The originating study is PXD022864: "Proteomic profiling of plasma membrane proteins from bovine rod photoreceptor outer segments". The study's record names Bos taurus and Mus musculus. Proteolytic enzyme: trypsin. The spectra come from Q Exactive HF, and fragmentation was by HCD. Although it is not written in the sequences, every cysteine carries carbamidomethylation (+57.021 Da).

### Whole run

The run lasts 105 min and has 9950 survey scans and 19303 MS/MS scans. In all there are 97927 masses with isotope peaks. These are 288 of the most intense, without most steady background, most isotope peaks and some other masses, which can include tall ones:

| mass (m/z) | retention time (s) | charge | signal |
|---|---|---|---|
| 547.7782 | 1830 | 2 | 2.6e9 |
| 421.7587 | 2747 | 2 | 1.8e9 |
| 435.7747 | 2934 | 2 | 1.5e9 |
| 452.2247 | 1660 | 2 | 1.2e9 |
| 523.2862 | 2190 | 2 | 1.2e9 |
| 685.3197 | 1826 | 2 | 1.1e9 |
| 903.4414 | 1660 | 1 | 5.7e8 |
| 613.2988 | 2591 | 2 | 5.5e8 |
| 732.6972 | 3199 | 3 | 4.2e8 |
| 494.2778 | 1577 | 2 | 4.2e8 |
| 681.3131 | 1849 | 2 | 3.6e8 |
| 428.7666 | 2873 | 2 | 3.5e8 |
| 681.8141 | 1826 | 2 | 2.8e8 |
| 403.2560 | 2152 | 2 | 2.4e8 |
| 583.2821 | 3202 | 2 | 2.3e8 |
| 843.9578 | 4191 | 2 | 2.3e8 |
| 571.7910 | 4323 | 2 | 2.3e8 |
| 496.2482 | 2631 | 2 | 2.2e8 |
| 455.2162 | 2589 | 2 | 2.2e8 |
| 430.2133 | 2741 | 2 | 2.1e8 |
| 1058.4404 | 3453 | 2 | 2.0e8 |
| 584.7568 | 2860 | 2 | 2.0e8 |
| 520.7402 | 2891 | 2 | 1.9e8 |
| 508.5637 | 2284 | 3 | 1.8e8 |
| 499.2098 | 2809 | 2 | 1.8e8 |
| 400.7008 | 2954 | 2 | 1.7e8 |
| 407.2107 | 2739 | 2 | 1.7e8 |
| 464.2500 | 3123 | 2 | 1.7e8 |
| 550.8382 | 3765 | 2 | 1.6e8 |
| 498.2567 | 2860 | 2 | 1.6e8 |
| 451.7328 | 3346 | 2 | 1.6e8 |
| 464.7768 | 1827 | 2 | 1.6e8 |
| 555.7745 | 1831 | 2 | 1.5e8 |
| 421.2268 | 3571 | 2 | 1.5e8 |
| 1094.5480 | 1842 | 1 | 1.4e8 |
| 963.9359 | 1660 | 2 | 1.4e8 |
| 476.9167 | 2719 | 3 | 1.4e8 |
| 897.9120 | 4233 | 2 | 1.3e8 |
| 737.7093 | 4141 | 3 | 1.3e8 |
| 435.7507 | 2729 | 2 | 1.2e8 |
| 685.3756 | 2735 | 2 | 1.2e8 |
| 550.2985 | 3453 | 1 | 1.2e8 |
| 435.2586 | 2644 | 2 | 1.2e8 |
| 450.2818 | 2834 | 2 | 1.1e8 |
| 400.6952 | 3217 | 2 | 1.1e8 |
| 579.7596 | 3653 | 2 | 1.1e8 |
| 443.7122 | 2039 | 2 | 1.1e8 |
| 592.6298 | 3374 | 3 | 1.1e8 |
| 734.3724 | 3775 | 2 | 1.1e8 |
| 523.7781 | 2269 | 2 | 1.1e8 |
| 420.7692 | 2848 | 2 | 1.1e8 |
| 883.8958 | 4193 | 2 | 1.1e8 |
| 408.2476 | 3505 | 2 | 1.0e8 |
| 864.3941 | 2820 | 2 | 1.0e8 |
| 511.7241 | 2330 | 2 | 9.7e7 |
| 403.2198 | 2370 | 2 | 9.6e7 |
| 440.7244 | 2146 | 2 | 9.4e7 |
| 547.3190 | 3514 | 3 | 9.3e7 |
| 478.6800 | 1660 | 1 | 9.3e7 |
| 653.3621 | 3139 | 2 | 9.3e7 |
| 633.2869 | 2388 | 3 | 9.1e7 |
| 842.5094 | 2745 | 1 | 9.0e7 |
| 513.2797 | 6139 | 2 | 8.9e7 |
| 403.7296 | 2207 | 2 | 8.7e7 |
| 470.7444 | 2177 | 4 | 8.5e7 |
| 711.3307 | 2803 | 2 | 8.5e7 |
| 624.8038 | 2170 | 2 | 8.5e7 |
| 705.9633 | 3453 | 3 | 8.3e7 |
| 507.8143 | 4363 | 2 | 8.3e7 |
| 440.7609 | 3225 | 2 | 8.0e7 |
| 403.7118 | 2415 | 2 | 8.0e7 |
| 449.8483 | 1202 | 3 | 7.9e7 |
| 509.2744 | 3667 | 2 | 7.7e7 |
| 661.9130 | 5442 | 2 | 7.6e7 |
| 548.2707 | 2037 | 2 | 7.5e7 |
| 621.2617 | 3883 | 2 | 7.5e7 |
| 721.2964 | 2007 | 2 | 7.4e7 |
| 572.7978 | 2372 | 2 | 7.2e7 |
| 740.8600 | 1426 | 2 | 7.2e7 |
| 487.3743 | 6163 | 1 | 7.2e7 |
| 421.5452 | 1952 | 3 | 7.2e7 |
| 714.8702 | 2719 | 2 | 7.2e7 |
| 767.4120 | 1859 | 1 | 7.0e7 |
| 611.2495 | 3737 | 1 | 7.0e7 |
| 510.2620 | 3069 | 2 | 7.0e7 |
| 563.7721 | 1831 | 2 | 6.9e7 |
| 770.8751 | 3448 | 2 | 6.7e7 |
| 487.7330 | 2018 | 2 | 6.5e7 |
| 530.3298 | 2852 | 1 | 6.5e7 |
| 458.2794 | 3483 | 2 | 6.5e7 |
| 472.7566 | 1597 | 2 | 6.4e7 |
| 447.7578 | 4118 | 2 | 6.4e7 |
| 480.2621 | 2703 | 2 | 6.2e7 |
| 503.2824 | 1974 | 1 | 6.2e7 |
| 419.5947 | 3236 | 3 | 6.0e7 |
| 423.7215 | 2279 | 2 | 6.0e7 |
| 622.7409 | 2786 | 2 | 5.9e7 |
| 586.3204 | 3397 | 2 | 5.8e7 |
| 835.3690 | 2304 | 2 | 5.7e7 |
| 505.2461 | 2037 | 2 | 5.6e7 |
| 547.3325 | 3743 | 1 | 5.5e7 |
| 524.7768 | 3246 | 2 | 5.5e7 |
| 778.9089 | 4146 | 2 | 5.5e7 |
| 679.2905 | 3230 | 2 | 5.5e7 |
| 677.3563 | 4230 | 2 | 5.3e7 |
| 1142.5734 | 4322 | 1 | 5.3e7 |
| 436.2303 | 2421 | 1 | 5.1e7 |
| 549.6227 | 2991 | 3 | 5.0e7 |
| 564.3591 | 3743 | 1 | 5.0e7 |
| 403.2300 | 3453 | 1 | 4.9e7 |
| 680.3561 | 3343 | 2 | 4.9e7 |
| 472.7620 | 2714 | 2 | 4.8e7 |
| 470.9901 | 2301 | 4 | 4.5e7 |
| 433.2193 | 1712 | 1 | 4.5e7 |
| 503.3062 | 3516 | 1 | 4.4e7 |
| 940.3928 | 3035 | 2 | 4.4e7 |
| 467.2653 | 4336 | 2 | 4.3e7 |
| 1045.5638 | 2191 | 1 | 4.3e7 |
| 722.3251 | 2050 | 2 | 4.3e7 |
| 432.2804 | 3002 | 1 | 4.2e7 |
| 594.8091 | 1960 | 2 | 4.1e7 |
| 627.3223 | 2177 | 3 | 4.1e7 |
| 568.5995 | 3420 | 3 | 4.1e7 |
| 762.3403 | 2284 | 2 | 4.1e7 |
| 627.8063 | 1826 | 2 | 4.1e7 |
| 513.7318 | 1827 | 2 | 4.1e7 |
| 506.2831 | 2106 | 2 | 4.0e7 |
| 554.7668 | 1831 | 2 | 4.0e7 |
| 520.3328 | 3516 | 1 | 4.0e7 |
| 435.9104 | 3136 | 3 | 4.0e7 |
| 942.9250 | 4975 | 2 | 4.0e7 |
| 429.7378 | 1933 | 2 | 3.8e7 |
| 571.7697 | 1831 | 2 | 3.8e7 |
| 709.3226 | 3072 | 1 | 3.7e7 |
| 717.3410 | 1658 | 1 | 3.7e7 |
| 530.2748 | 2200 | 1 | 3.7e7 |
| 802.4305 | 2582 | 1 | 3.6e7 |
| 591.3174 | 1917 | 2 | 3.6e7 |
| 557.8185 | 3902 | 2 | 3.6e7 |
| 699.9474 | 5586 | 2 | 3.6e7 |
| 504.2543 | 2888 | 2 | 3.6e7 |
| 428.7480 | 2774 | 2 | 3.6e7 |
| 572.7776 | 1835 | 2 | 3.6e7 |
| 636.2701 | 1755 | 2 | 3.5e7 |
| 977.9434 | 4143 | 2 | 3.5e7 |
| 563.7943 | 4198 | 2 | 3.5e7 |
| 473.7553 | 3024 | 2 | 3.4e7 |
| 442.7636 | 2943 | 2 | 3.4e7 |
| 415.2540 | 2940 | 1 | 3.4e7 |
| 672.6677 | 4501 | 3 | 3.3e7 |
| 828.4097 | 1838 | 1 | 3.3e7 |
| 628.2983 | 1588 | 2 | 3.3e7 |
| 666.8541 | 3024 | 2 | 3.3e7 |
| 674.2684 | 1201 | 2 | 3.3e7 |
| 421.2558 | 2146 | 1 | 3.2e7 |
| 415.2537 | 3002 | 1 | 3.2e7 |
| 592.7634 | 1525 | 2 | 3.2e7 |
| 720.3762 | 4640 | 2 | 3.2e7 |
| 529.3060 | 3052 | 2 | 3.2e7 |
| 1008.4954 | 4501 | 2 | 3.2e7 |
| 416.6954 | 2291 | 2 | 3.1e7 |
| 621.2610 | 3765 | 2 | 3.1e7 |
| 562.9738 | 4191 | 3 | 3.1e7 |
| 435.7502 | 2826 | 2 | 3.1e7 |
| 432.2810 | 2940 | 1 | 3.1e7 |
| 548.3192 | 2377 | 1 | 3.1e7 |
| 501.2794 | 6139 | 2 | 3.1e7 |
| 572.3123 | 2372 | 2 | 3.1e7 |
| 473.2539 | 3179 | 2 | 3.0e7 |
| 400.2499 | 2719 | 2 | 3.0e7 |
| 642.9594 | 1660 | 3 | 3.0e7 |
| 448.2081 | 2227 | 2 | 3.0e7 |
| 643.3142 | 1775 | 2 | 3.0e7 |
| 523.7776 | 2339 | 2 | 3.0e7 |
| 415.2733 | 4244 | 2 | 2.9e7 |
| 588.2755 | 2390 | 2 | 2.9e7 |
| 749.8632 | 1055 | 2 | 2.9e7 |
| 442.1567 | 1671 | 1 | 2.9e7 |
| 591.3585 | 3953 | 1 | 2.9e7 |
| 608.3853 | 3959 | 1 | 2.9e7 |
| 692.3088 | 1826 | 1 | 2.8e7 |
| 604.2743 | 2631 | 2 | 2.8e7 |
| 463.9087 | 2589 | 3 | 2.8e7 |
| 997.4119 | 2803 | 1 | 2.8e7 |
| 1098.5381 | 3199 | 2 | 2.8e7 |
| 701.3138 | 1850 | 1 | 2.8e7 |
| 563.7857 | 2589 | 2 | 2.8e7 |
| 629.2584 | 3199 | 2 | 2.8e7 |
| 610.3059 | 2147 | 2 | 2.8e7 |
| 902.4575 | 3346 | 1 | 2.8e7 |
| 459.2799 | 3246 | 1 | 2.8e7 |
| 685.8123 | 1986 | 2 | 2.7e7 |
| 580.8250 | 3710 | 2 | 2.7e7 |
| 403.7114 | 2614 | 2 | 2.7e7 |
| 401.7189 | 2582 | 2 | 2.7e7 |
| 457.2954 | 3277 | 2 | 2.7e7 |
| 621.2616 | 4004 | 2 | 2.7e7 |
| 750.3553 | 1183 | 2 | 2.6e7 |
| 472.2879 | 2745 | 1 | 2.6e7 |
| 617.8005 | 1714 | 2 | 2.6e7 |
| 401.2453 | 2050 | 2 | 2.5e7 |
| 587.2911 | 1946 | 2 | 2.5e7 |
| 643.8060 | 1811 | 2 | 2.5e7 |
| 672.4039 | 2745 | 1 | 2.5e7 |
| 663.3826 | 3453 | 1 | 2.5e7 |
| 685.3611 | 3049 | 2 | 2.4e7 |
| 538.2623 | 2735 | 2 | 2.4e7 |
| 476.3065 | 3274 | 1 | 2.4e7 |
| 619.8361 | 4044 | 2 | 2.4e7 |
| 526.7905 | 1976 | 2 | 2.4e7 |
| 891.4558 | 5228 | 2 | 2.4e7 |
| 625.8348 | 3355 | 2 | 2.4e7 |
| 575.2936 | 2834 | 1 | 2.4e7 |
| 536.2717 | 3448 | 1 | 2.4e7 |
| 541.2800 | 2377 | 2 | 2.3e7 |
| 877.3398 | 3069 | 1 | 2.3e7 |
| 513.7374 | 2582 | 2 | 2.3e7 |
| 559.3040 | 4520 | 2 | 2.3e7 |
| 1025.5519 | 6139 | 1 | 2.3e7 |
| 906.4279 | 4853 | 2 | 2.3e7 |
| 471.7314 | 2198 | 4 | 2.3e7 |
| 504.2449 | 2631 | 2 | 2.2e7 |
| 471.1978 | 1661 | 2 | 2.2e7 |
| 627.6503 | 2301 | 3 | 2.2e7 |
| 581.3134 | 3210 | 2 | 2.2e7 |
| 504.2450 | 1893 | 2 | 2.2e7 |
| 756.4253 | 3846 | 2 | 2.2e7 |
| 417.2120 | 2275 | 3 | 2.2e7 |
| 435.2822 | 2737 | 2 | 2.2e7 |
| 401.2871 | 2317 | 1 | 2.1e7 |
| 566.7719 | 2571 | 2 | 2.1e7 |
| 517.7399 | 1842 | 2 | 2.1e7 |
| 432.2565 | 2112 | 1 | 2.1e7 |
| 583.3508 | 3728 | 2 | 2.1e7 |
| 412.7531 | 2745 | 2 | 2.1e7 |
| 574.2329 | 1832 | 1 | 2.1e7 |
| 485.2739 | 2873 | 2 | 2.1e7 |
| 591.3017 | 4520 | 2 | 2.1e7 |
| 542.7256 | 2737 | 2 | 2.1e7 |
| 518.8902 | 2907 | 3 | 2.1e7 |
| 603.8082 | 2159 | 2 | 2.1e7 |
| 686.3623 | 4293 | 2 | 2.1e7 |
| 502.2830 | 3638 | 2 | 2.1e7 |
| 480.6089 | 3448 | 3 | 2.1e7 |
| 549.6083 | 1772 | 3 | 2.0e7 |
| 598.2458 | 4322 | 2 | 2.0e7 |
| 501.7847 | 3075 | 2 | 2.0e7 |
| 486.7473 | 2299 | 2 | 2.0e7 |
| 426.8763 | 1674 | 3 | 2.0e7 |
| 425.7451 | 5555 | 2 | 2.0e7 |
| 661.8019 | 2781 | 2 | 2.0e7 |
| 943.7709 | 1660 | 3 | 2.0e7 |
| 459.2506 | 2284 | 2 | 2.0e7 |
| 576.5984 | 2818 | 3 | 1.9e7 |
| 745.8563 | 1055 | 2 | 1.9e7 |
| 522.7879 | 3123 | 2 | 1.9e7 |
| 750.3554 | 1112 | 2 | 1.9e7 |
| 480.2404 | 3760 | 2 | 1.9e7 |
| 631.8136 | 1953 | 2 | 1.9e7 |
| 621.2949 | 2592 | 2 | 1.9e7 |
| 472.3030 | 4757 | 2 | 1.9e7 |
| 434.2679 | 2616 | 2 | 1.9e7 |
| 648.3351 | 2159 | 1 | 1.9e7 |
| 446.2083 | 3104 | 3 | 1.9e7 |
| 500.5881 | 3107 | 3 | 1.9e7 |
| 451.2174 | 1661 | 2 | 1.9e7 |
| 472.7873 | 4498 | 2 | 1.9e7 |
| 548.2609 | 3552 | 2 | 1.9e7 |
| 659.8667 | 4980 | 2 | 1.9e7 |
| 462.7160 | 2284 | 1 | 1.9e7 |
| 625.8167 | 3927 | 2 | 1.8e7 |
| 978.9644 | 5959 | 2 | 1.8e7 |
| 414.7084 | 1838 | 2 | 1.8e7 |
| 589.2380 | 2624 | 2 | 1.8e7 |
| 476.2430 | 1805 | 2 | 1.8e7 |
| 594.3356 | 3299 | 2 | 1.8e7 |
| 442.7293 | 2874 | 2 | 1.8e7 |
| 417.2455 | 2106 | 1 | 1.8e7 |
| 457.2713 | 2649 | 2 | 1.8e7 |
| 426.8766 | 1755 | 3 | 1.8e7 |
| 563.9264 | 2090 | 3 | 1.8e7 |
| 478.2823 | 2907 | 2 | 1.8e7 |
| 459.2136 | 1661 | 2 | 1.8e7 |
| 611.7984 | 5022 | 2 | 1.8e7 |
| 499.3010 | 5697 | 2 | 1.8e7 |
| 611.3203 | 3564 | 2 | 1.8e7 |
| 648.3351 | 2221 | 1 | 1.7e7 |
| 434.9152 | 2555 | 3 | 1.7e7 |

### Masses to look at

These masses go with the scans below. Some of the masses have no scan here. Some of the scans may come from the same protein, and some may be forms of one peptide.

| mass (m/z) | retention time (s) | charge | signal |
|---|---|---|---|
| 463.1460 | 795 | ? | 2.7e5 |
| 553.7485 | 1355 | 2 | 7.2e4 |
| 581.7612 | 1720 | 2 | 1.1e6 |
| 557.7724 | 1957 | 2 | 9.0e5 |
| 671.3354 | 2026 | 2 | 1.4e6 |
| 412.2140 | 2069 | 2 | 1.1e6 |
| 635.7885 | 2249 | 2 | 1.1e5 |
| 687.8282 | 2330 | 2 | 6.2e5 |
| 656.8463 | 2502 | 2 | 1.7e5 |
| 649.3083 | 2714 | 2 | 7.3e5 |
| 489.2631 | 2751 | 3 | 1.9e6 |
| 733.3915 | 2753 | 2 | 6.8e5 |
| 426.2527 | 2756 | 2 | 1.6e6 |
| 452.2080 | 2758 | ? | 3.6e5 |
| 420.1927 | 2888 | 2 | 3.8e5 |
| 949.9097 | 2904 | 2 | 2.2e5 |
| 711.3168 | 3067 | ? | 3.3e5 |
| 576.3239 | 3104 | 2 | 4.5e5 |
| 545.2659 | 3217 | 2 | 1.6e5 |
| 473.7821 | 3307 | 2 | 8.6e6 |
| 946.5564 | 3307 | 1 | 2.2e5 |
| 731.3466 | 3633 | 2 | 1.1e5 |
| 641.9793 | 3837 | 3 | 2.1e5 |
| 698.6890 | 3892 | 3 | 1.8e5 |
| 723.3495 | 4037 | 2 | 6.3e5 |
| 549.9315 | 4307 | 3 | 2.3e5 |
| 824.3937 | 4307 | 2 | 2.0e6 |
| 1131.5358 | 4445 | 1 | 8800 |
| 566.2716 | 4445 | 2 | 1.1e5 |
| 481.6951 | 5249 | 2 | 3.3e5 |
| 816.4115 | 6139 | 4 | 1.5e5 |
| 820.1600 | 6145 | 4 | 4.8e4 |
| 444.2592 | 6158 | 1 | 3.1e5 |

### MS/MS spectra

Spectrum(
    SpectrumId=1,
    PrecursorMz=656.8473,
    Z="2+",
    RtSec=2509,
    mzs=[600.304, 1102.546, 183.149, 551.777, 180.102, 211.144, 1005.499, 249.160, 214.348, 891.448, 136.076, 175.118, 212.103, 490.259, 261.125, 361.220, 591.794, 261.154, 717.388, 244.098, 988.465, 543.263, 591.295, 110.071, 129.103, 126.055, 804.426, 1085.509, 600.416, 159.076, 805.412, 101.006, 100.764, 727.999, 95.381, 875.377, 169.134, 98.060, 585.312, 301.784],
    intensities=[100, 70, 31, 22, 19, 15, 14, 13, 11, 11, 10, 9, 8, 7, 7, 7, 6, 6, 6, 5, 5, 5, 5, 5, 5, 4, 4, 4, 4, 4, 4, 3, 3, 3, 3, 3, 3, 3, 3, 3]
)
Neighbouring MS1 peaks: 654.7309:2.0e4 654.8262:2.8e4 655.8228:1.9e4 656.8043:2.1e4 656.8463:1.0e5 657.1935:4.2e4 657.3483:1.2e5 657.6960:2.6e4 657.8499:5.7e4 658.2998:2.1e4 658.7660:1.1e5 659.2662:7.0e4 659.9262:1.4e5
Identified fragments: 175.118 -> y1; 183.149 -> a2; 211.144 -> b2; 212.103 -> int PN; 361.220 -> y3; 490.259 -> y4; 543.263 -> y10-NH3^2; 551.777 -> y10^2; 591.295 -> y11-H2O^2; 591.794 -> y11-NH3^2; 600.304 -> y11^2; 717.388 -> y6; 804.426 -> y7; 805.412 -> b8-H2O; 891.448 -> y8; 988.465 -> y9-NH3; 1005.499 -> y9; 1085.509 -> y10-NH3; 1102.546 -> y10
Best match: IPPNSSNLEVSR, 99%

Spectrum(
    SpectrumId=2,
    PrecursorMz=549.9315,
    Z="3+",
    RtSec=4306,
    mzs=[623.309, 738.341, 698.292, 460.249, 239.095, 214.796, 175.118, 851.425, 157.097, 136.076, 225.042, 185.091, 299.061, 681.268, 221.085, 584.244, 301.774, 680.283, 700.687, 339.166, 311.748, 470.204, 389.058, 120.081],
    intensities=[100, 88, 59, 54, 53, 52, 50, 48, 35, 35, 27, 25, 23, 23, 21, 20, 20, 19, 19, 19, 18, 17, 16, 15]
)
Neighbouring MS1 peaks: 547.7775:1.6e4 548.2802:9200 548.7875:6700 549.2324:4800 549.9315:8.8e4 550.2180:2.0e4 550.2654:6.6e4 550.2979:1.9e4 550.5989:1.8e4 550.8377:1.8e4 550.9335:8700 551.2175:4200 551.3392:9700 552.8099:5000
Identified fragments: 136.076 -> immonium Y; 157.097 -> a2; 175.118 -> y1; 185.091 -> b2; 339.166 -> b4; 460.249 -> y4; 470.204 -> b5; 584.244 -> b6; 623.309 -> y5; 680.283 -> b7-H2O; 681.268 -> b7-NH3; 698.292 -> b7; 738.341 -> y6; 851.425 -> y7
Best match: SPPGMNNVLDYGLDR, 99%

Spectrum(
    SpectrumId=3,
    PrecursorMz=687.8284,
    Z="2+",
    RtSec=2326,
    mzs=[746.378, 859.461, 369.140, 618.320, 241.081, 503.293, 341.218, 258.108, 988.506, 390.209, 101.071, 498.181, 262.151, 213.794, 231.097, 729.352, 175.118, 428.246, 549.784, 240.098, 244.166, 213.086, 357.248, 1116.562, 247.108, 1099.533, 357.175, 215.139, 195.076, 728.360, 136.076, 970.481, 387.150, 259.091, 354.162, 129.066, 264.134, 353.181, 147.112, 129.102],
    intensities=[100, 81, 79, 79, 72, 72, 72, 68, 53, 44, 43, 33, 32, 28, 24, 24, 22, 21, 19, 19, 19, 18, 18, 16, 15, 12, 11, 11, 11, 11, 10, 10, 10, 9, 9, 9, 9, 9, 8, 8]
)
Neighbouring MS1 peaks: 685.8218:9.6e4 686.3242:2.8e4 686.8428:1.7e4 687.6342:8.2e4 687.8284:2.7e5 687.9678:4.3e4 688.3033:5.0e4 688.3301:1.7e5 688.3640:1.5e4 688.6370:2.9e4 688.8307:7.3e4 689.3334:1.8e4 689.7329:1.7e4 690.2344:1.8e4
Identified fragments: 101.071 -> immonium Q; 175.118 -> y1; 231.097 -> a2; 240.098 -> int EQ-H2O; 241.081 -> b2-H2O; 258.108 -> int EQ; 259.091 -> b2; 262.151 -> y2; 357.175 -> int LQD; 369.140 -> b3-H2O; 387.150 -> b3; 390.209 -> y3; 498.181 -> b4-H2O; 503.293 -> y4; 549.784 -> y9-H2O^2; 618.320 -> y5; 728.360 -> y6-H2O; 729.352 -> y6-NH3; 746.378 -> y6; 859.461 -> y7; 988.506 -> y8; 1099.533 -> y9-NH3; 1116.562 -> y9
Best match: EEQELQDIQSR, 99%

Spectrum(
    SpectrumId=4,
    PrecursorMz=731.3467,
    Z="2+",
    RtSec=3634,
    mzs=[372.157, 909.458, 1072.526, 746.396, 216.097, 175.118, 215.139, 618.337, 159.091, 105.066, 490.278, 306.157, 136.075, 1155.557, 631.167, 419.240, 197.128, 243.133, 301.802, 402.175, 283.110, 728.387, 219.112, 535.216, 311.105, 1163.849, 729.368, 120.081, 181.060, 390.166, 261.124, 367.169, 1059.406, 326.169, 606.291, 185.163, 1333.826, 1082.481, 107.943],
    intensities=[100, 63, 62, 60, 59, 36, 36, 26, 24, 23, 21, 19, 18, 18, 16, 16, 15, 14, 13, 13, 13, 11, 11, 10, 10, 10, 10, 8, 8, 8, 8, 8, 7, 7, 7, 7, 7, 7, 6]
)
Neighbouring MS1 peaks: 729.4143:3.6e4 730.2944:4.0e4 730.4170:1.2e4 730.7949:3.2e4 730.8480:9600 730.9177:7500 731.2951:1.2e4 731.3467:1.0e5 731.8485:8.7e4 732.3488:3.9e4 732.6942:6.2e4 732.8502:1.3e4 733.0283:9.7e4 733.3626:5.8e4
Identified fragments: 136.075 -> immonium Y; 175.118 -> y1; 215.139 -> a2; 243.133 -> b2; 261.124 -> int IM(ox); 283.110 -> int M(ox)Y-CO; 306.157 -> y2; 311.105 -> int M(ox)Y; 326.169 -> b3-CH4SO; 372.157 -> b3-H2O; 390.166 -> b3; 419.240 -> y3; 490.278 -> y4; 535.216 -> b4-H2O; 618.337 -> y5; 729.368 -> y6-NH3; 746.396 -> y6; 909.458 -> y7; 1072.526 -> y8; 1155.557 -> y9-CH4SO
Best match: EIM(ox)YYQQALMR, 99%

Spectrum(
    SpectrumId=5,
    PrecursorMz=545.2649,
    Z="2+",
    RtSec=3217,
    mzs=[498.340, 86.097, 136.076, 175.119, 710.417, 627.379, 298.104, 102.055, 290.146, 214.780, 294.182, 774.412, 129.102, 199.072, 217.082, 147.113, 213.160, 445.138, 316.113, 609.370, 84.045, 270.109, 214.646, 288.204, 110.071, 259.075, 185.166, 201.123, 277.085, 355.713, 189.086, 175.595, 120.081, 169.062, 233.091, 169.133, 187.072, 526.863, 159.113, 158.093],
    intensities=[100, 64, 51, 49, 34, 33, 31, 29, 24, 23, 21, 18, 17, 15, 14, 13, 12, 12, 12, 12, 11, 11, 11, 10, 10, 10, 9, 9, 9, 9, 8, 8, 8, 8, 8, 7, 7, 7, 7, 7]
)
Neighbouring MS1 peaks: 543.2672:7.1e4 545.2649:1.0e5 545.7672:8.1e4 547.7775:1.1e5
Identified fragments: 84.045 -> immonium E-H2O; 86.097 -> immonium L/I; 102.055 -> immonium E; 158.093 -> y1-NH3; 169.062 -> b2-H2O; 175.119 -> y1; 187.072 -> b2; 189.086 -> int SE-CO; 199.072 -> int SE-H2O; 217.082 -> int SE; 259.075 -> int EM(ox)-H2O; 277.085 -> int EM(ox); 288.204 -> y2; 298.104 -> b3-H2O; 316.113 -> b3; 445.138 -> b4-H2O; 498.340 -> y4; 609.370 -> y5-H2O; 627.379 -> y5; 710.417 -> y6-CH4SO; 774.412 -> y6
Best match: (ac)-GSEM(ox)EPLLR, 99%

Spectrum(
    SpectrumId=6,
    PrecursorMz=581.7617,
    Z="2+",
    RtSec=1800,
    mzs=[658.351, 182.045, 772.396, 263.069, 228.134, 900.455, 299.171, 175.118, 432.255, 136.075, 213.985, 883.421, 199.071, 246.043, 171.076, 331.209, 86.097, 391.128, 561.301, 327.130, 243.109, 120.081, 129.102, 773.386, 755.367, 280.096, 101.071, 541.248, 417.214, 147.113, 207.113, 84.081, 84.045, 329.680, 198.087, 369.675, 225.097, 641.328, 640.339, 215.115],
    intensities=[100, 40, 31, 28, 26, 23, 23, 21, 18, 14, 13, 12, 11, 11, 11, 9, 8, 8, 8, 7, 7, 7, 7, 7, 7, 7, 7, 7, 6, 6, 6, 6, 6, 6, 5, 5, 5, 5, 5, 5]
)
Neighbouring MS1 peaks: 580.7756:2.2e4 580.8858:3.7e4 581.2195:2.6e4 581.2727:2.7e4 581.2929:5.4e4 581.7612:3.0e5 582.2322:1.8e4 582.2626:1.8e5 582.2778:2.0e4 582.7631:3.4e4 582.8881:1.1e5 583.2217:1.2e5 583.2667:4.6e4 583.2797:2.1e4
Identified fragments: 84.045 -> immonium E-H2O; 101.071 -> immonium Q; 175.118 -> y1; 199.071 -> b2-CH4SO; 215.115 -> int QN-CO; 243.109 -> int QN; 263.069 -> b2; 327.130 -> b3-CH4SO; 329.680 -> y6^2; 331.209 -> y3; 391.128 -> b3; 432.255 -> y4; 561.301 -> y5; 640.339 -> y6-H2O; 641.328 -> y6-NH3; 658.351 -> y6; 755.367 -> y7-NH3; 772.396 -> y7; 883.421 -> y8-NH3; 900.455 -> y8
Best match: DM(ox)QNPETGVR, 99%

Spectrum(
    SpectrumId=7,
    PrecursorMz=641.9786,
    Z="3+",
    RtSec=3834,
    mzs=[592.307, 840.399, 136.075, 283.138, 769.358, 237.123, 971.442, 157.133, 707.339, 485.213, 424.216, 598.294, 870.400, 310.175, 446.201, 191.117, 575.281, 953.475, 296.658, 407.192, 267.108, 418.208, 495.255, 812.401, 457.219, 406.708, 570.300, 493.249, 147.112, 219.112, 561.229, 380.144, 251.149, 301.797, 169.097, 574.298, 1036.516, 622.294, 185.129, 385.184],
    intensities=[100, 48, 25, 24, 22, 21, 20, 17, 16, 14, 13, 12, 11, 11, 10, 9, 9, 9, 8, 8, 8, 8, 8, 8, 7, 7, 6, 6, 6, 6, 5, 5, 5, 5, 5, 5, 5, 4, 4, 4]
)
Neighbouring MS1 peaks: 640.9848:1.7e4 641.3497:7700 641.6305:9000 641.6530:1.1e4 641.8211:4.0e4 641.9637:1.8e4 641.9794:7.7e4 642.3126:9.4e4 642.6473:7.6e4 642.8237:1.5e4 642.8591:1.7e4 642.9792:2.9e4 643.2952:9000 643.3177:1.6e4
Identified fragments: 136.075 -> immonium Y; 147.112 -> y1; 157.133 -> int AL-CO; 169.097 -> int PA; 185.129 -> int AL; 191.117 -> a2; 219.112 -> b2; 251.149 -> int HL; 267.108 -> int EH; 283.138 -> int PAN; 296.658 -> y5^2; 310.175 -> y2; 380.144 -> int TYD; 385.184 -> b7^2; 407.192 -> y3-NH3; 424.216 -> y3; 446.201 -> int PANY; 457.219 -> a4; 485.213 -> b4; 495.255 -> y4; 570.300 -> a5; 575.281 -> y5-NH3; 592.307 -> y5; 598.294 -> b5; 707.339 -> y6; 769.358 -> b7; 812.401 -> a8; 840.399 -> b8; 870.400 -> y7; 953.475 -> b9; 971.442 -> y8; 1036.516 -> b10-H2O
Best match: AFEHLGNALTYDPANYK, 99%

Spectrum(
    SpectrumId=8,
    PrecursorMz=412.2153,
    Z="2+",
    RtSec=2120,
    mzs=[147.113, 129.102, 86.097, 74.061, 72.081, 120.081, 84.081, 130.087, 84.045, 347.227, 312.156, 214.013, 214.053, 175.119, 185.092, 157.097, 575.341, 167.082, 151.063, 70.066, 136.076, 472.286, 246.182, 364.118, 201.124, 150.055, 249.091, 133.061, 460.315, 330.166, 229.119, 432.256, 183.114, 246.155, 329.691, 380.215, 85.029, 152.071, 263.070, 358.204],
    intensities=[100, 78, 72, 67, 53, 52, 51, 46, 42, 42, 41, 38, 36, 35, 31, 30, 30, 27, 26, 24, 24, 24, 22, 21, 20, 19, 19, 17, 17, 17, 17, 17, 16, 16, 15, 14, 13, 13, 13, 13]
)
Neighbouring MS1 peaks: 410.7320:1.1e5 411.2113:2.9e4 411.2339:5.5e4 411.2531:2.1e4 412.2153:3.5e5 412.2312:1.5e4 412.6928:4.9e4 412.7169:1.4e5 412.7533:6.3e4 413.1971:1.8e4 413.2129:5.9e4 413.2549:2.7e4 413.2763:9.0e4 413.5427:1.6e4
Identified fragments: 72.081 -> immonium V; 74.061 -> a1; 84.081 -> immonium K-NH3; 86.097 -> immonium L/I; 129.102 -> y1-H2O; 130.087 -> y1-NH3; 147.113 -> y1; 185.092 -> b2-CH4SO; 246.182 -> y2; 249.091 -> b2; 312.156 -> int DIT-H2O; 330.166 -> int DIT; 347.227 -> y3; 364.118 -> b3; 380.215 -> prec-CH4SO^2; 460.315 -> y4; 575.341 -> y5
Best match: TM(ox)DITVK, 99%

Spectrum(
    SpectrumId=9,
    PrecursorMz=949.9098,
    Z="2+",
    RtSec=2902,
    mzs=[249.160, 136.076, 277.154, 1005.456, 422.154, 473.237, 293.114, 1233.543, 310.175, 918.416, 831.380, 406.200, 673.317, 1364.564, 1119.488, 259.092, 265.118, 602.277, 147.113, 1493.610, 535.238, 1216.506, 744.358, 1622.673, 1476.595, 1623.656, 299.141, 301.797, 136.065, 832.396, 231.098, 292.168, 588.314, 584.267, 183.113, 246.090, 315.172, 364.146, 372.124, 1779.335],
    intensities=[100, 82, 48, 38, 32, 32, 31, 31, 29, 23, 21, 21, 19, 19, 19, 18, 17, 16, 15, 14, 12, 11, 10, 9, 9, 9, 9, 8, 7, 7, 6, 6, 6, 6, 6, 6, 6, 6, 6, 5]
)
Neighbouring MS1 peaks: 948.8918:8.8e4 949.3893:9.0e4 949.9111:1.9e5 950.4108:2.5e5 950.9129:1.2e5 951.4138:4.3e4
Identified fragments: 136.076 -> immonium Y; 147.113 -> y1; 231.098 -> int EE-CO; 246.090 -> int MN; 249.160 -> a2; 259.092 -> int EE; 265.118 -> int YE-CO; 277.154 -> b2; 293.114 -> int YE; 310.175 -> y2; 406.200 -> b3; 422.154 -> int YEE; 473.237 -> y3; 535.238 -> b4; 584.267 -> y4-H2O; 602.277 -> y4; 673.317 -> y5; 744.358 -> y6; 831.380 -> y7; 918.416 -> y8; 1005.456 -> y9; 1119.488 -> y10; 1216.506 -> y11-NH3; 1233.543 -> y11; 1364.564 -> y12; 1476.595 -> y13-NH3; 1493.610 -> y13; 1622.673 -> y14
Best match: IYEEMNNSSSAAEYYK, 99%

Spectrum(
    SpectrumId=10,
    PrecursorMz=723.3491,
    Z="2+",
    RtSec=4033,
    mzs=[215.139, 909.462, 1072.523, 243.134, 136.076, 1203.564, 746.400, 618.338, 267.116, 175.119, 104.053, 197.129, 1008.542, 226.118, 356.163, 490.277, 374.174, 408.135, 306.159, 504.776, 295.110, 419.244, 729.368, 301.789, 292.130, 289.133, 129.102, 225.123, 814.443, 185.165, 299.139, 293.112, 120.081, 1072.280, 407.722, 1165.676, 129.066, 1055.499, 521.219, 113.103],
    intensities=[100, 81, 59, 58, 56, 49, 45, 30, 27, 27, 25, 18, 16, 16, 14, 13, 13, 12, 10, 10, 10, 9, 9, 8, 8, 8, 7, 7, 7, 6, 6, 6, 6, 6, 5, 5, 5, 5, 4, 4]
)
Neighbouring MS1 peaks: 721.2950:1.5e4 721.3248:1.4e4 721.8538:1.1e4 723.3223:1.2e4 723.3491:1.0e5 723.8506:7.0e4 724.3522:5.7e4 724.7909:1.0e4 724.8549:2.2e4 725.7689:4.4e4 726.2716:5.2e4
Relative to scan 4, this peptide measures about 16.00 Da lighter. The peaks in common include that scan's y1, y2, y3, y4, y5, y6, y7 and y8. Moved by the same mass: that scan's b3 to 374.174.
Identified fragments: 104.053 -> immonium M; 136.076 -> immonium Y; 175.119 -> y1; 215.139 -> a2; 225.123 -> b2-H2O; 243.134 -> b2; 267.116 -> int MY-CO; 289.133 -> y2-NH3; 292.130 -> int YQ; 295.110 -> int MY; 306.159 -> y2; 356.163 -> b3-H2O; 374.174 -> b3; 419.244 -> y3; 490.277 -> y4; 618.338 -> y5; 729.368 -> y6-NH3; 746.400 -> y6; 909.462 -> y7; 1055.499 -> y8-NH3; 1072.523 -> y8; 1203.564 -> y9
Best match: EIMYYQQALMR, 99%

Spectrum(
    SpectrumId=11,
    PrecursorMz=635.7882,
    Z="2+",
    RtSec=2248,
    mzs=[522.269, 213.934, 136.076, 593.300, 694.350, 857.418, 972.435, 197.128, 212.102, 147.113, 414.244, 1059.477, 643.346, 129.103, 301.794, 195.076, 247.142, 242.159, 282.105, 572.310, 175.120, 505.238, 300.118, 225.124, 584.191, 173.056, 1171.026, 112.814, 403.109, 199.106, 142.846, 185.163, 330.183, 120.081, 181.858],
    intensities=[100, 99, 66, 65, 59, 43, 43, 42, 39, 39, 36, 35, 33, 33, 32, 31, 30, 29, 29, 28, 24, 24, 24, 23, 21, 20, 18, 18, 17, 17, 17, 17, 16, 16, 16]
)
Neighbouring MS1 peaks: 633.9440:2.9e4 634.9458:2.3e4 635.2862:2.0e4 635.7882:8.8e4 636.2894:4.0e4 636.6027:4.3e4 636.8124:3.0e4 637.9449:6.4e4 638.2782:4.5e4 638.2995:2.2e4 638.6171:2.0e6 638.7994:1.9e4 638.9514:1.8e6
Identified fragments: 136.076 -> immonium Y; 175.120 -> y1; 195.076 -> b2-NH3; 212.102 -> b2; 282.105 -> b3-NH3; 300.118 -> int PSD; 505.238 -> y4-NH3; 522.269 -> y4; 593.300 -> y5; 694.350 -> y6; 857.418 -> y7; 972.435 -> y8; 1059.477 -> y9
Best match: NPSDYTAPYSR, 99%

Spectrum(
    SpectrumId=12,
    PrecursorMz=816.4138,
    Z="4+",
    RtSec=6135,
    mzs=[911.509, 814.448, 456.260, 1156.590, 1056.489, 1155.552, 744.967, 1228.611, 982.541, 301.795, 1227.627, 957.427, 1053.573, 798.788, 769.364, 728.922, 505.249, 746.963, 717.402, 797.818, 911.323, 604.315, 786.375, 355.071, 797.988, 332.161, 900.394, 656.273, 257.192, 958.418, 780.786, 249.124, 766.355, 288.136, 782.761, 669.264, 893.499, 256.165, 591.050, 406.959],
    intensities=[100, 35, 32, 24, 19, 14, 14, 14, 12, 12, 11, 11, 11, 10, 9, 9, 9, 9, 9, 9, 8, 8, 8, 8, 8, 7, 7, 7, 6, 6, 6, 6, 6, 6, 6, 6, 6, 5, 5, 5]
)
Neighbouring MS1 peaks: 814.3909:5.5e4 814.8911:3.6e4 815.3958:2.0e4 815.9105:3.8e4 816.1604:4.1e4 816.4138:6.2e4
Identified fragments: 249.124 -> int FT; 256.165 -> int ALA; 288.136 -> int MGV; 456.260 -> y8^2; 505.249 -> y4; 604.315 -> y5; 656.273 -> b6; 717.402 -> y6; 769.364 -> b7; 814.448 -> y7; 893.499 -> y8-H2O; 900.394 -> b8; 911.509 -> y8; 957.427 -> b9; 982.541 -> y9; 1053.573 -> y10; 1056.489 -> b10
Best match: FGENHAIMGVAFTWVMALACAAPPLVGWSR with an M+3 precursor, 90%

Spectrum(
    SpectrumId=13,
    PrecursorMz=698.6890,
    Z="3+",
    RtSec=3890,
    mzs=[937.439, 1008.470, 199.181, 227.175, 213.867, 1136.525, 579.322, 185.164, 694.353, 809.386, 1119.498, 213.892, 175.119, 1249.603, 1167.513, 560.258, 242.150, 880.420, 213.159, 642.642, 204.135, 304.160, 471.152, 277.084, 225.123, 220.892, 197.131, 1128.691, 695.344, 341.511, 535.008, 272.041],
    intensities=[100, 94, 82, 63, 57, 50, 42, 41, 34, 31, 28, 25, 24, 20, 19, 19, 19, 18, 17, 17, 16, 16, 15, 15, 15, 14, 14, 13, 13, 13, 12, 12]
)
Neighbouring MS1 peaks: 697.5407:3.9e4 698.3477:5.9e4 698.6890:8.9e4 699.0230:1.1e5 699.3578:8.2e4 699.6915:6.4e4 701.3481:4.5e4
Identified fragments: 175.119 -> y1; 199.181 -> a2; 227.175 -> b2; 242.150 -> int LQ; 277.084 -> int M(ox)E; 304.160 -> y2; 560.258 -> y10-NH3^2; 579.322 -> y4; 694.353 -> y5; 809.386 -> y6; 880.420 -> y7; 937.439 -> y8; 1008.470 -> y9; 1119.498 -> y10-NH3; 1136.525 -> y10; 1249.603 -> y11
Best match: LLLQM(ox)ETIQAGADDFKER, 99%

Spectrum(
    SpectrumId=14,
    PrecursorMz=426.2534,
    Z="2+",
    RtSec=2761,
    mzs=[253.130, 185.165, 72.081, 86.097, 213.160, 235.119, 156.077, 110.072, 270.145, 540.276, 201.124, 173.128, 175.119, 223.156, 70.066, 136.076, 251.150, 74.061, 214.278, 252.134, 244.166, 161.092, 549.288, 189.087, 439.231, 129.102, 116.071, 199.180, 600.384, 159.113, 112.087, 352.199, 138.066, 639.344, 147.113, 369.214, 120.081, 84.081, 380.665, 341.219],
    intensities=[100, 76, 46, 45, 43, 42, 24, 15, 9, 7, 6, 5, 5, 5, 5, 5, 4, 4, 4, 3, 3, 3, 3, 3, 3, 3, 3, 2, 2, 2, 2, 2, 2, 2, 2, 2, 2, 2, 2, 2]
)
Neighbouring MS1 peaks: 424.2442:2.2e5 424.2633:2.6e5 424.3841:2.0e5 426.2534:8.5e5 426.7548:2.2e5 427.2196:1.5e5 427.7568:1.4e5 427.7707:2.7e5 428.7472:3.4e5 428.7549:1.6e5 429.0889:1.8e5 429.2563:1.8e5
Identified fragments: 70.066 -> immonium P; 72.081 -> immonium V; 74.061 -> immonium T; 86.097 -> immonium L/I; 110.072 -> immonium H; 138.066 -> y1-H2O; 156.077 -> y1; 161.092 -> int TS-CO; 173.128 -> int VT-CO; 185.165 -> a2; 189.087 -> int TS; 201.124 -> int VT; 213.160 -> b2; 235.119 -> y2-H2O; 253.130 -> y2; 352.199 -> y3; 439.231 -> y4; 540.276 -> y5; 639.344 -> y6
Best match: VLVTSVPH, 99%

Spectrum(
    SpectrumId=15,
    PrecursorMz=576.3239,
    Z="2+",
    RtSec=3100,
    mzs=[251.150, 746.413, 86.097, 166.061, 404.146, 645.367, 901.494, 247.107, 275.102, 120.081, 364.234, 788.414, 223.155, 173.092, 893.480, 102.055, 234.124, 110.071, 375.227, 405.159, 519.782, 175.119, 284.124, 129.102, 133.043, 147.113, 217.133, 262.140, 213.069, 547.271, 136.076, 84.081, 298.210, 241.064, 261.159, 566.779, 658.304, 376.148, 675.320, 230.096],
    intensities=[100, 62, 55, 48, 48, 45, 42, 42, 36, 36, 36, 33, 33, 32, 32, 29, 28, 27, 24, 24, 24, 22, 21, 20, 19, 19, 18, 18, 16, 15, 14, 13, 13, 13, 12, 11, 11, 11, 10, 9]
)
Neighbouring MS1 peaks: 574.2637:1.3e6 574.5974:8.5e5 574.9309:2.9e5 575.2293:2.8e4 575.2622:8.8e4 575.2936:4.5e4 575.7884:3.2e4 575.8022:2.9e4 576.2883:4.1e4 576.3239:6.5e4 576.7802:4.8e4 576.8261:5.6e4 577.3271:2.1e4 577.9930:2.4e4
Identified fragments: 84.081 -> immonium K-NH3; 86.097 -> immonium L/I; 110.071 -> immonium H; 129.102 -> y1-H2O; 147.113 -> y1; 223.155 -> a2; 251.150 -> b2; 262.140 -> y2; 364.234 -> b3; 375.227 -> y3; 519.782 -> y9^2; 547.271 -> y5; 645.367 -> b6-NH3; 658.304 -> y6-NH3; 788.414 -> y7; 901.494 -> y8
Best match: IHLLQGDLDK, 99%

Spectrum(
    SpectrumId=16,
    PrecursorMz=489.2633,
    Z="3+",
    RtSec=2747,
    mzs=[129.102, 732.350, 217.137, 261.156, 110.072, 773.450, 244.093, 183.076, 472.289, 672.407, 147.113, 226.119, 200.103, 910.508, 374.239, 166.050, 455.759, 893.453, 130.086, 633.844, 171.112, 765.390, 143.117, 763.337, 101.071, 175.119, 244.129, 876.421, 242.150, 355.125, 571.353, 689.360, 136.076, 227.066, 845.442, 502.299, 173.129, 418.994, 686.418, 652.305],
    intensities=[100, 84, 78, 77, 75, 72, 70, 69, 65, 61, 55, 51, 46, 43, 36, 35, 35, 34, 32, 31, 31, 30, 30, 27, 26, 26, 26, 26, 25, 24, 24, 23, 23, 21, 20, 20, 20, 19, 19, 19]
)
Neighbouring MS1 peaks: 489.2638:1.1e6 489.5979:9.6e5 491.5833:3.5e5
Identified fragments: 101.071 -> immonium Q; 110.072 -> immonium H; 129.102 -> y1-H2O; 130.086 -> y1-NH3; 147.113 -> y1; 183.076 -> b2-NH3; 200.103 -> b2; 242.150 -> int QL; 244.093 -> int QD; 244.129 -> y2-NH3; 261.156 -> y2; 374.239 -> y3; 455.759 -> y8^2; 502.299 -> y4; 633.844 -> y11^2; 686.418 -> y6; 689.360 -> y12-NH3^2; 763.337 -> b7-NH3; 773.450 -> y7; 910.508 -> y8
Best match: AQDQLHSALQLNK, 99%

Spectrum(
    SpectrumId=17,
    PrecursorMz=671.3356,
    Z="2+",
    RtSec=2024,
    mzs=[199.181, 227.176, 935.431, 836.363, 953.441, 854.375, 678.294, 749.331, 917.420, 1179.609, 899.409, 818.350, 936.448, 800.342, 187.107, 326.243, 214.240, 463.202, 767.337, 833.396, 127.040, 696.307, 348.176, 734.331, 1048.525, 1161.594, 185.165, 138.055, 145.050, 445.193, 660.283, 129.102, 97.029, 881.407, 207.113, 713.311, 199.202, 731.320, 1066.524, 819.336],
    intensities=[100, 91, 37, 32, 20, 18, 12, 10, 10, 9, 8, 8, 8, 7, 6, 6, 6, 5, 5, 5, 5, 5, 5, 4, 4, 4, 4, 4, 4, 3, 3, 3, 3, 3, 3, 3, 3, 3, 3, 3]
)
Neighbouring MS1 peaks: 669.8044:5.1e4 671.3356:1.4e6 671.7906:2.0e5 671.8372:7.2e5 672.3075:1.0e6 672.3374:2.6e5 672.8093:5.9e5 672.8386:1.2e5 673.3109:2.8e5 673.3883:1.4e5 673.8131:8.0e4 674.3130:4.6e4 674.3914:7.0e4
Identified fragments: no assignments
Best match: no confident match

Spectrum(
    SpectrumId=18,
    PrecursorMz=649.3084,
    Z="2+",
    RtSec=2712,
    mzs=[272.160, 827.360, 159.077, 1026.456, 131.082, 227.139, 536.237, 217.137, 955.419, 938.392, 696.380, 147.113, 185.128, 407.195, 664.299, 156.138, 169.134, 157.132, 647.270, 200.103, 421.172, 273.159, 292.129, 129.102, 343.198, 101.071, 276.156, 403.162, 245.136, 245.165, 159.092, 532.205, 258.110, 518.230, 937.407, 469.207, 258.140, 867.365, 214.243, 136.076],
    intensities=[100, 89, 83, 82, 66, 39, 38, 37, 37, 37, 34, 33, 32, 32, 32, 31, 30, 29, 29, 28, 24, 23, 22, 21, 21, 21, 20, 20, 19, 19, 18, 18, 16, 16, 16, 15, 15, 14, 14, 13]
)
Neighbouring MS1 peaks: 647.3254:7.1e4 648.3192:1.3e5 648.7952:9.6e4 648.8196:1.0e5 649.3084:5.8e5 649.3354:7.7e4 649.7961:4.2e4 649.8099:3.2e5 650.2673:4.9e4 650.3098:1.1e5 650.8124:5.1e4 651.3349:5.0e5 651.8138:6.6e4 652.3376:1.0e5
Identified fragments: 101.071 -> immonium Q; 129.102 -> y1-H2O; 131.082 -> a2; 136.076 -> immonium Y; 147.113 -> y1; 157.132 -> int AL-CO; 159.077 -> b2; 185.128 -> int AL; 200.103 -> int AQ; 258.110 -> int QE; 272.160 -> b3; 276.156 -> y2; 292.129 -> int QY; 343.198 -> b4; 403.162 -> int YQE-H2O; 407.195 -> y3; 421.172 -> int YQE; 469.207 -> y7-H2O^2; 518.230 -> y4-H2O; 536.237 -> y4; 647.270 -> y5-NH3; 664.299 -> y5; 827.360 -> y6; 937.407 -> y7-H2O; 938.392 -> y7-NH3; 955.419 -> y7; 1026.456 -> y8
Best match: SALAQYQEMEK, 99%

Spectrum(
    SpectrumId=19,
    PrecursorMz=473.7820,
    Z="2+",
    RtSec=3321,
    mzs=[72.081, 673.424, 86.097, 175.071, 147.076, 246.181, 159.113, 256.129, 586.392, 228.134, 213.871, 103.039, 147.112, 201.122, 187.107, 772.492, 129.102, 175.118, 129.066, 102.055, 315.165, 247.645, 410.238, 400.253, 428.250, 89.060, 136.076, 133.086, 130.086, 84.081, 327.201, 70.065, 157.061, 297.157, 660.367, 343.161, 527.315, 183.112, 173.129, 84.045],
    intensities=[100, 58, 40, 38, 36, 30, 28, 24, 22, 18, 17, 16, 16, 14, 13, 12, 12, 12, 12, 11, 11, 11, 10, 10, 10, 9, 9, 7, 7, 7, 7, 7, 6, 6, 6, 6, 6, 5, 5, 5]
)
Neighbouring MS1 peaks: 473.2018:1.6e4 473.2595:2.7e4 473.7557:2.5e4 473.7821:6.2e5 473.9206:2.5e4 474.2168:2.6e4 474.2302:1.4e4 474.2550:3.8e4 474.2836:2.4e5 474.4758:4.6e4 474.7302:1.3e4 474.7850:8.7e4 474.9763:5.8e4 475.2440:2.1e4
Identified fragments: 72.081 -> immonium V; 84.081 -> immonium K-NH3; 86.097 -> immonium L/I; 129.102 -> y1-H2O; 130.086 -> y1-NH3; 147.076 -> a2; 147.112 -> y1; 157.061 -> b2-H2O; 159.113 -> int SV-CO; 173.129 -> int SL-CO; 175.071 -> b2; 183.112 -> int SL-H2O; 187.107 -> int SV; 201.122 -> int SL; 228.134 -> int LGG; 246.181 -> y2; 256.129 -> b3-H2O; 315.165 -> int SLGG; 327.201 -> int GGIV; 343.161 -> b4-H2O; 586.392 -> y6; 673.424 -> y7; 772.492 -> y8
Best match: SSVSLGGIVK, 99%

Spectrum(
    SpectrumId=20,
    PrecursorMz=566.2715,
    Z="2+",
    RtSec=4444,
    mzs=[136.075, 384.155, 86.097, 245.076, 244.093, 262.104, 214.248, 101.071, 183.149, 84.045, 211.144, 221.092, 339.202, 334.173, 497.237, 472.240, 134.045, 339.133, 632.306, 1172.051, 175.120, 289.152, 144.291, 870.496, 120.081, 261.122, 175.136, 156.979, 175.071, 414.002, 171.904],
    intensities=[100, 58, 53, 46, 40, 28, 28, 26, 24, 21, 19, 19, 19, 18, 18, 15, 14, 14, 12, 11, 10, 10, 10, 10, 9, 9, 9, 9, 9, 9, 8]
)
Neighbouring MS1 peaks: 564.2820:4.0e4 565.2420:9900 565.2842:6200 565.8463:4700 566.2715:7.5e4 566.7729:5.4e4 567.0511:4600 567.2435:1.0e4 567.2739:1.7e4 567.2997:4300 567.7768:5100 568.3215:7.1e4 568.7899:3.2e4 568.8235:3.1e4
Identified fragments: 84.045 -> immonium Q-NH3; 86.097 -> immonium L/I; 101.071 -> immonium Q; 134.045 -> y1; 136.075 -> immonium Y; 183.149 -> int PL-CO; 211.144 -> int PL; 221.092 -> b2; 244.093 -> y2-H2O; 245.076 -> y2-NH3; 261.122 -> int YP; 262.104 -> y2; 334.173 -> int GYI; 339.202 -> int PLQ; 384.155 -> b3; 472.240 -> y4; 497.237 -> b4
Best match: YGYIYPLQD, 99%

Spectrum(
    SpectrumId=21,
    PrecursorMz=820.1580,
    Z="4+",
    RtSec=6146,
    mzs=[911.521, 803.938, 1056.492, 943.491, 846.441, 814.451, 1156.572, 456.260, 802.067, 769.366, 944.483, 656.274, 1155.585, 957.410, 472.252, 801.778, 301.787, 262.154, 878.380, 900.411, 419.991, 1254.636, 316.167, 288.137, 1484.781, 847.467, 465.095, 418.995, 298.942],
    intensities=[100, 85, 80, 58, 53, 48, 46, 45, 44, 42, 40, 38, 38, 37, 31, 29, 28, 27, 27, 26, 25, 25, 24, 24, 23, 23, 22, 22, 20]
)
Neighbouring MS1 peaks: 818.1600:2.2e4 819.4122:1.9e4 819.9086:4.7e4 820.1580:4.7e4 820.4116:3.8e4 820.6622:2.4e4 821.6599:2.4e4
Identified fragments: 262.154 -> y2; 288.137 -> int TW; 456.260 -> y8^2; 656.274 -> b6; 769.366 -> b7; 814.451 -> y7; 900.411 -> b8; 911.521 -> y8; 943.491 -> y26^3; 957.410 -> b9; 1056.492 -> b10
Best match: FGENHAIMGVAFTWVM(ox)ALACAAPPLVGWSR with an M+2 precursor, 70% or FGENHAIMGVAFTW(ox)VMALACAAPPLVGWSR with an M+2 precursor, 15%

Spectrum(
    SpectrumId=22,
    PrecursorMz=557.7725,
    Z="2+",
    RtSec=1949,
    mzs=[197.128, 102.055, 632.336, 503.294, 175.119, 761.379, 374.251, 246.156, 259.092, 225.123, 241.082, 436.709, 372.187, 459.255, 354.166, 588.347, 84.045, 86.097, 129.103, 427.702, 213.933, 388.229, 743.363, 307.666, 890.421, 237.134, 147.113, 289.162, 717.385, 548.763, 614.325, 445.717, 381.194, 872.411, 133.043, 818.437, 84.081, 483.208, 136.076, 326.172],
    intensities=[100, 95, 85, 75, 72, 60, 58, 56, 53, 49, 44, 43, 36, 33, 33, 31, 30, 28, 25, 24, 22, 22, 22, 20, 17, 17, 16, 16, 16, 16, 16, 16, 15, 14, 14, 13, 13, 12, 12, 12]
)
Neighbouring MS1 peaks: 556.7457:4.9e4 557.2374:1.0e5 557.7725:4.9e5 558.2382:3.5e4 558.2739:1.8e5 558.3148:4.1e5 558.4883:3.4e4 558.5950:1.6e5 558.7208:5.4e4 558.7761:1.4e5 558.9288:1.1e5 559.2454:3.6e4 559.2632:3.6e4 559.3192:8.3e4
Identified fragments: 84.045 -> a1; 84.081 -> immonium K-NH3; 86.097 -> immonium L/I; 102.055 -> immonium E; 175.119 -> y1; 197.128 -> a2; 225.123 -> b2; 241.082 -> int EE-H2O; 246.156 -> y2; 259.092 -> int EE; 307.666 -> y5-H2O^2; 326.172 -> a3; 354.166 -> b3; 372.187 -> y6-H2O^2; 374.251 -> y3; 381.194 -> y6^2; 436.709 -> y7-H2O^2; 445.717 -> y7^2; 483.208 -> b4; 503.294 -> y4; 548.763 -> prec-H2O^2; 614.325 -> y5-H2O; 632.336 -> y5; 743.363 -> y6-H2O; 761.379 -> y6; 872.411 -> y7-H2O; 890.421 -> y7
Best match: (pyro)-QLEEEEKAR, 99%

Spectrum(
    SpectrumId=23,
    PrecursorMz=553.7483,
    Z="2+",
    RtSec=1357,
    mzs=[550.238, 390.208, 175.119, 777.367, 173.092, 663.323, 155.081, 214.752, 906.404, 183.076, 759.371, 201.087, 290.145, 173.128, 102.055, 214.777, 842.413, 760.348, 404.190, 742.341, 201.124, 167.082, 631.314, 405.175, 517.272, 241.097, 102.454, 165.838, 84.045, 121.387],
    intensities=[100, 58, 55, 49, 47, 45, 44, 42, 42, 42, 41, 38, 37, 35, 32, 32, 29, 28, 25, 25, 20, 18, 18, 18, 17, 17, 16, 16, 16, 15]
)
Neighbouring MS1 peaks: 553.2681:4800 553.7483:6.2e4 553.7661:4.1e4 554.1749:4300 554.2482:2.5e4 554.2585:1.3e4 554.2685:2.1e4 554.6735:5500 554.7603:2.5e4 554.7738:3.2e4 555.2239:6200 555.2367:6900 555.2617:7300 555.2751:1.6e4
Identified fragments: 84.045 -> immonium E-H2O; 102.055 -> a1; 173.092 -> a2; 175.119 -> y1; 183.076 -> b2-H2O; 201.087 -> b2; 390.208 -> y3; 550.238 -> y4; 663.323 -> y5; 777.367 -> y6; 906.404 -> y7
Best match: EAENLCSQR, 99%
Likely also present: VTM(ox)QNLNDR (2+), giving 201.124 -> b2; 290.145 -> y2; 404.190 -> y3; 517.272 -> y4; 631.314 -> y5; 759.371 -> y6

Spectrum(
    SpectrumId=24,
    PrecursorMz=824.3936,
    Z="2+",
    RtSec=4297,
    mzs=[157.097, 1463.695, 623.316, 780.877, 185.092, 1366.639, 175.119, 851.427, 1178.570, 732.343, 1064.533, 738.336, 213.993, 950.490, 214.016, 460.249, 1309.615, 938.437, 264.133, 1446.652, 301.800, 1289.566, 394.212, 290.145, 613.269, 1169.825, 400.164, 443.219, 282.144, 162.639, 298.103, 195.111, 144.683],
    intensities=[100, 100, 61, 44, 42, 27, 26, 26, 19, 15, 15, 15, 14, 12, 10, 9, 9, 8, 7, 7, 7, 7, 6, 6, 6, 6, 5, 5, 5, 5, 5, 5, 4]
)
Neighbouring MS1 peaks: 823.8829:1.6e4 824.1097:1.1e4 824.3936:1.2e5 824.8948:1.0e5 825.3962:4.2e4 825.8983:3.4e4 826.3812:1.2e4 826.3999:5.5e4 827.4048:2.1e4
The same neutral mass as scan 2, in a different charge state and at about the same time. The peaks in common include that scan's b2, y1, y4, y5, y6 and y7.
Identified fragments: 157.097 -> a2; 175.119 -> y1; 185.092 -> b2; 195.111 -> int PP; 264.133 -> b3-H2O; 282.144 -> b3; 290.145 -> y2; 400.164 -> int PGMN; 443.219 -> y4-NH3; 460.249 -> y4; 623.316 -> y5; 732.343 -> y13^2; 738.336 -> y6; 780.877 -> y14^2; 851.427 -> y7; 950.490 -> y8; 1064.533 -> y9; 1178.570 -> y10; 1309.615 -> y11; 1366.639 -> y12; 1446.652 -> y13-NH3; 1463.695 -> y13
Best match: SPPGMNNVLDYGLDR, 99%

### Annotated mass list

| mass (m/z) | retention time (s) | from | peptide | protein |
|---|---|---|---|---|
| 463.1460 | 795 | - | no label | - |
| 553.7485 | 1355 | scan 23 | EAENLCSQR | Tmem67 |
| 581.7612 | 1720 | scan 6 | DM(ox)QNPETGVR | Rgs9 |
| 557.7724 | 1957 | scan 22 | (pyro)-QLEEEEKAR | Rgs9 |
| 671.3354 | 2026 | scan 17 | no label | - |
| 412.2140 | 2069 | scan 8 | TM(ox)DITVK | Rgs9 |
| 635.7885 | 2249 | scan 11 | NPSDYTAPYSR | Tmem67 |
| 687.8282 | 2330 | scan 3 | EEQELQDIQSR | Gpm6b |
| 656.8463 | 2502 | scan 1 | IPPNSSNLEVSR | Ermn |
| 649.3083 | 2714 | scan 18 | SALAQYQEMEK | Bbs4 |
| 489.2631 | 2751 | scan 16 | AQDQLHSALQLNK | Bbs4 |
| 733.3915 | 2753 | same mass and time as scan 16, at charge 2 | AQDQLHSALQLNK | Bbs4 |
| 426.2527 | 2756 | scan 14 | VLVTSVPH | Rgs9 |
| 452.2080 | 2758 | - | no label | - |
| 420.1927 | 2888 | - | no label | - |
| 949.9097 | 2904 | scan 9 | IYEEMNNSSSAAEYYK | Ttc8 |
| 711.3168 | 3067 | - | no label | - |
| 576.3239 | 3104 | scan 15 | IHLLQGDLDK | Bbs4 |
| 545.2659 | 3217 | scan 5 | (ac)-GSEM(ox)EPLLR | Ttc8 |
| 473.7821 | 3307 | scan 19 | SSVSLGGIVK | Rgs9 |
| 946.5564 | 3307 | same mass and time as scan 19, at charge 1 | SSVSLGGIVK | Rgs9 |
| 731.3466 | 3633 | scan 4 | EIM(ox)YYQQALMR | Rgs9 |
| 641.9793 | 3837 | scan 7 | AFEHLGNALTYDPANYK | Bbs4 |
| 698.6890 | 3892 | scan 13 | LLLQM(ox)ETIQAGADDFKER | Bfsp2 |
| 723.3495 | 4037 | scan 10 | EIMYYQQALMR | Rgs9 |
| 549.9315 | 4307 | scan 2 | SPPGMNNVLDYGLDR | Rgs9 |
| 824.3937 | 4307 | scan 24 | SPPGMNNVLDYGLDR | Rgs9 |
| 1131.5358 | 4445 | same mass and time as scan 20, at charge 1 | YGYIYPLQD | Rgs9 |
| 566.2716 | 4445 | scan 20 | YGYIYPLQD | Rgs9 |
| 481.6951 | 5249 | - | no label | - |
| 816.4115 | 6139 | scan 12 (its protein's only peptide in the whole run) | FGENHAIMGVAFTWVMALACAAPPLVGWSR with an M+3 precursor | RHO (rests on one peptide) |
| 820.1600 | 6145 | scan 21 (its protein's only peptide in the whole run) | FGENHAIMGVAFTWVM(ox)ALACAAPPLVGWSR with an M+2 precursor (site uncertain) | RHO (rests on one peptide) |
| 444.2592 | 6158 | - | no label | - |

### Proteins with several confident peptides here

- Scans 2, 4, 6, 8, 10, 14, 19, 20, 22 and 24: 8 peptides of Regulator of G-protein signaling 9 (Rgs9, O54828). These scans cover residues 26-35, 41-48, 80-88, 193-207, 225-235, 240-249, 369-375 and 448-456 of its 675 residues.
- Scans 5 and 9: 2 peptides of Tetratricopeptide repeat protein 8 (Ttc8, Q8VD72). These scans cover residues 2-10 and 301-316 of its 515 residues.
- Scans 7, 15, 16 and 18: 4 peptides of BBSome complex member BBS4 (Bbs4, Q8C1Z7). These scans cover residues 154-166, 177-186, 221-237 and 390-400 of its 520 residues.
- Scans 11 and 23: 2 peptides of Meckelin (Tmem67, Q8BR76). These scans cover residues 716-726 and 809-817 of its 992 residues.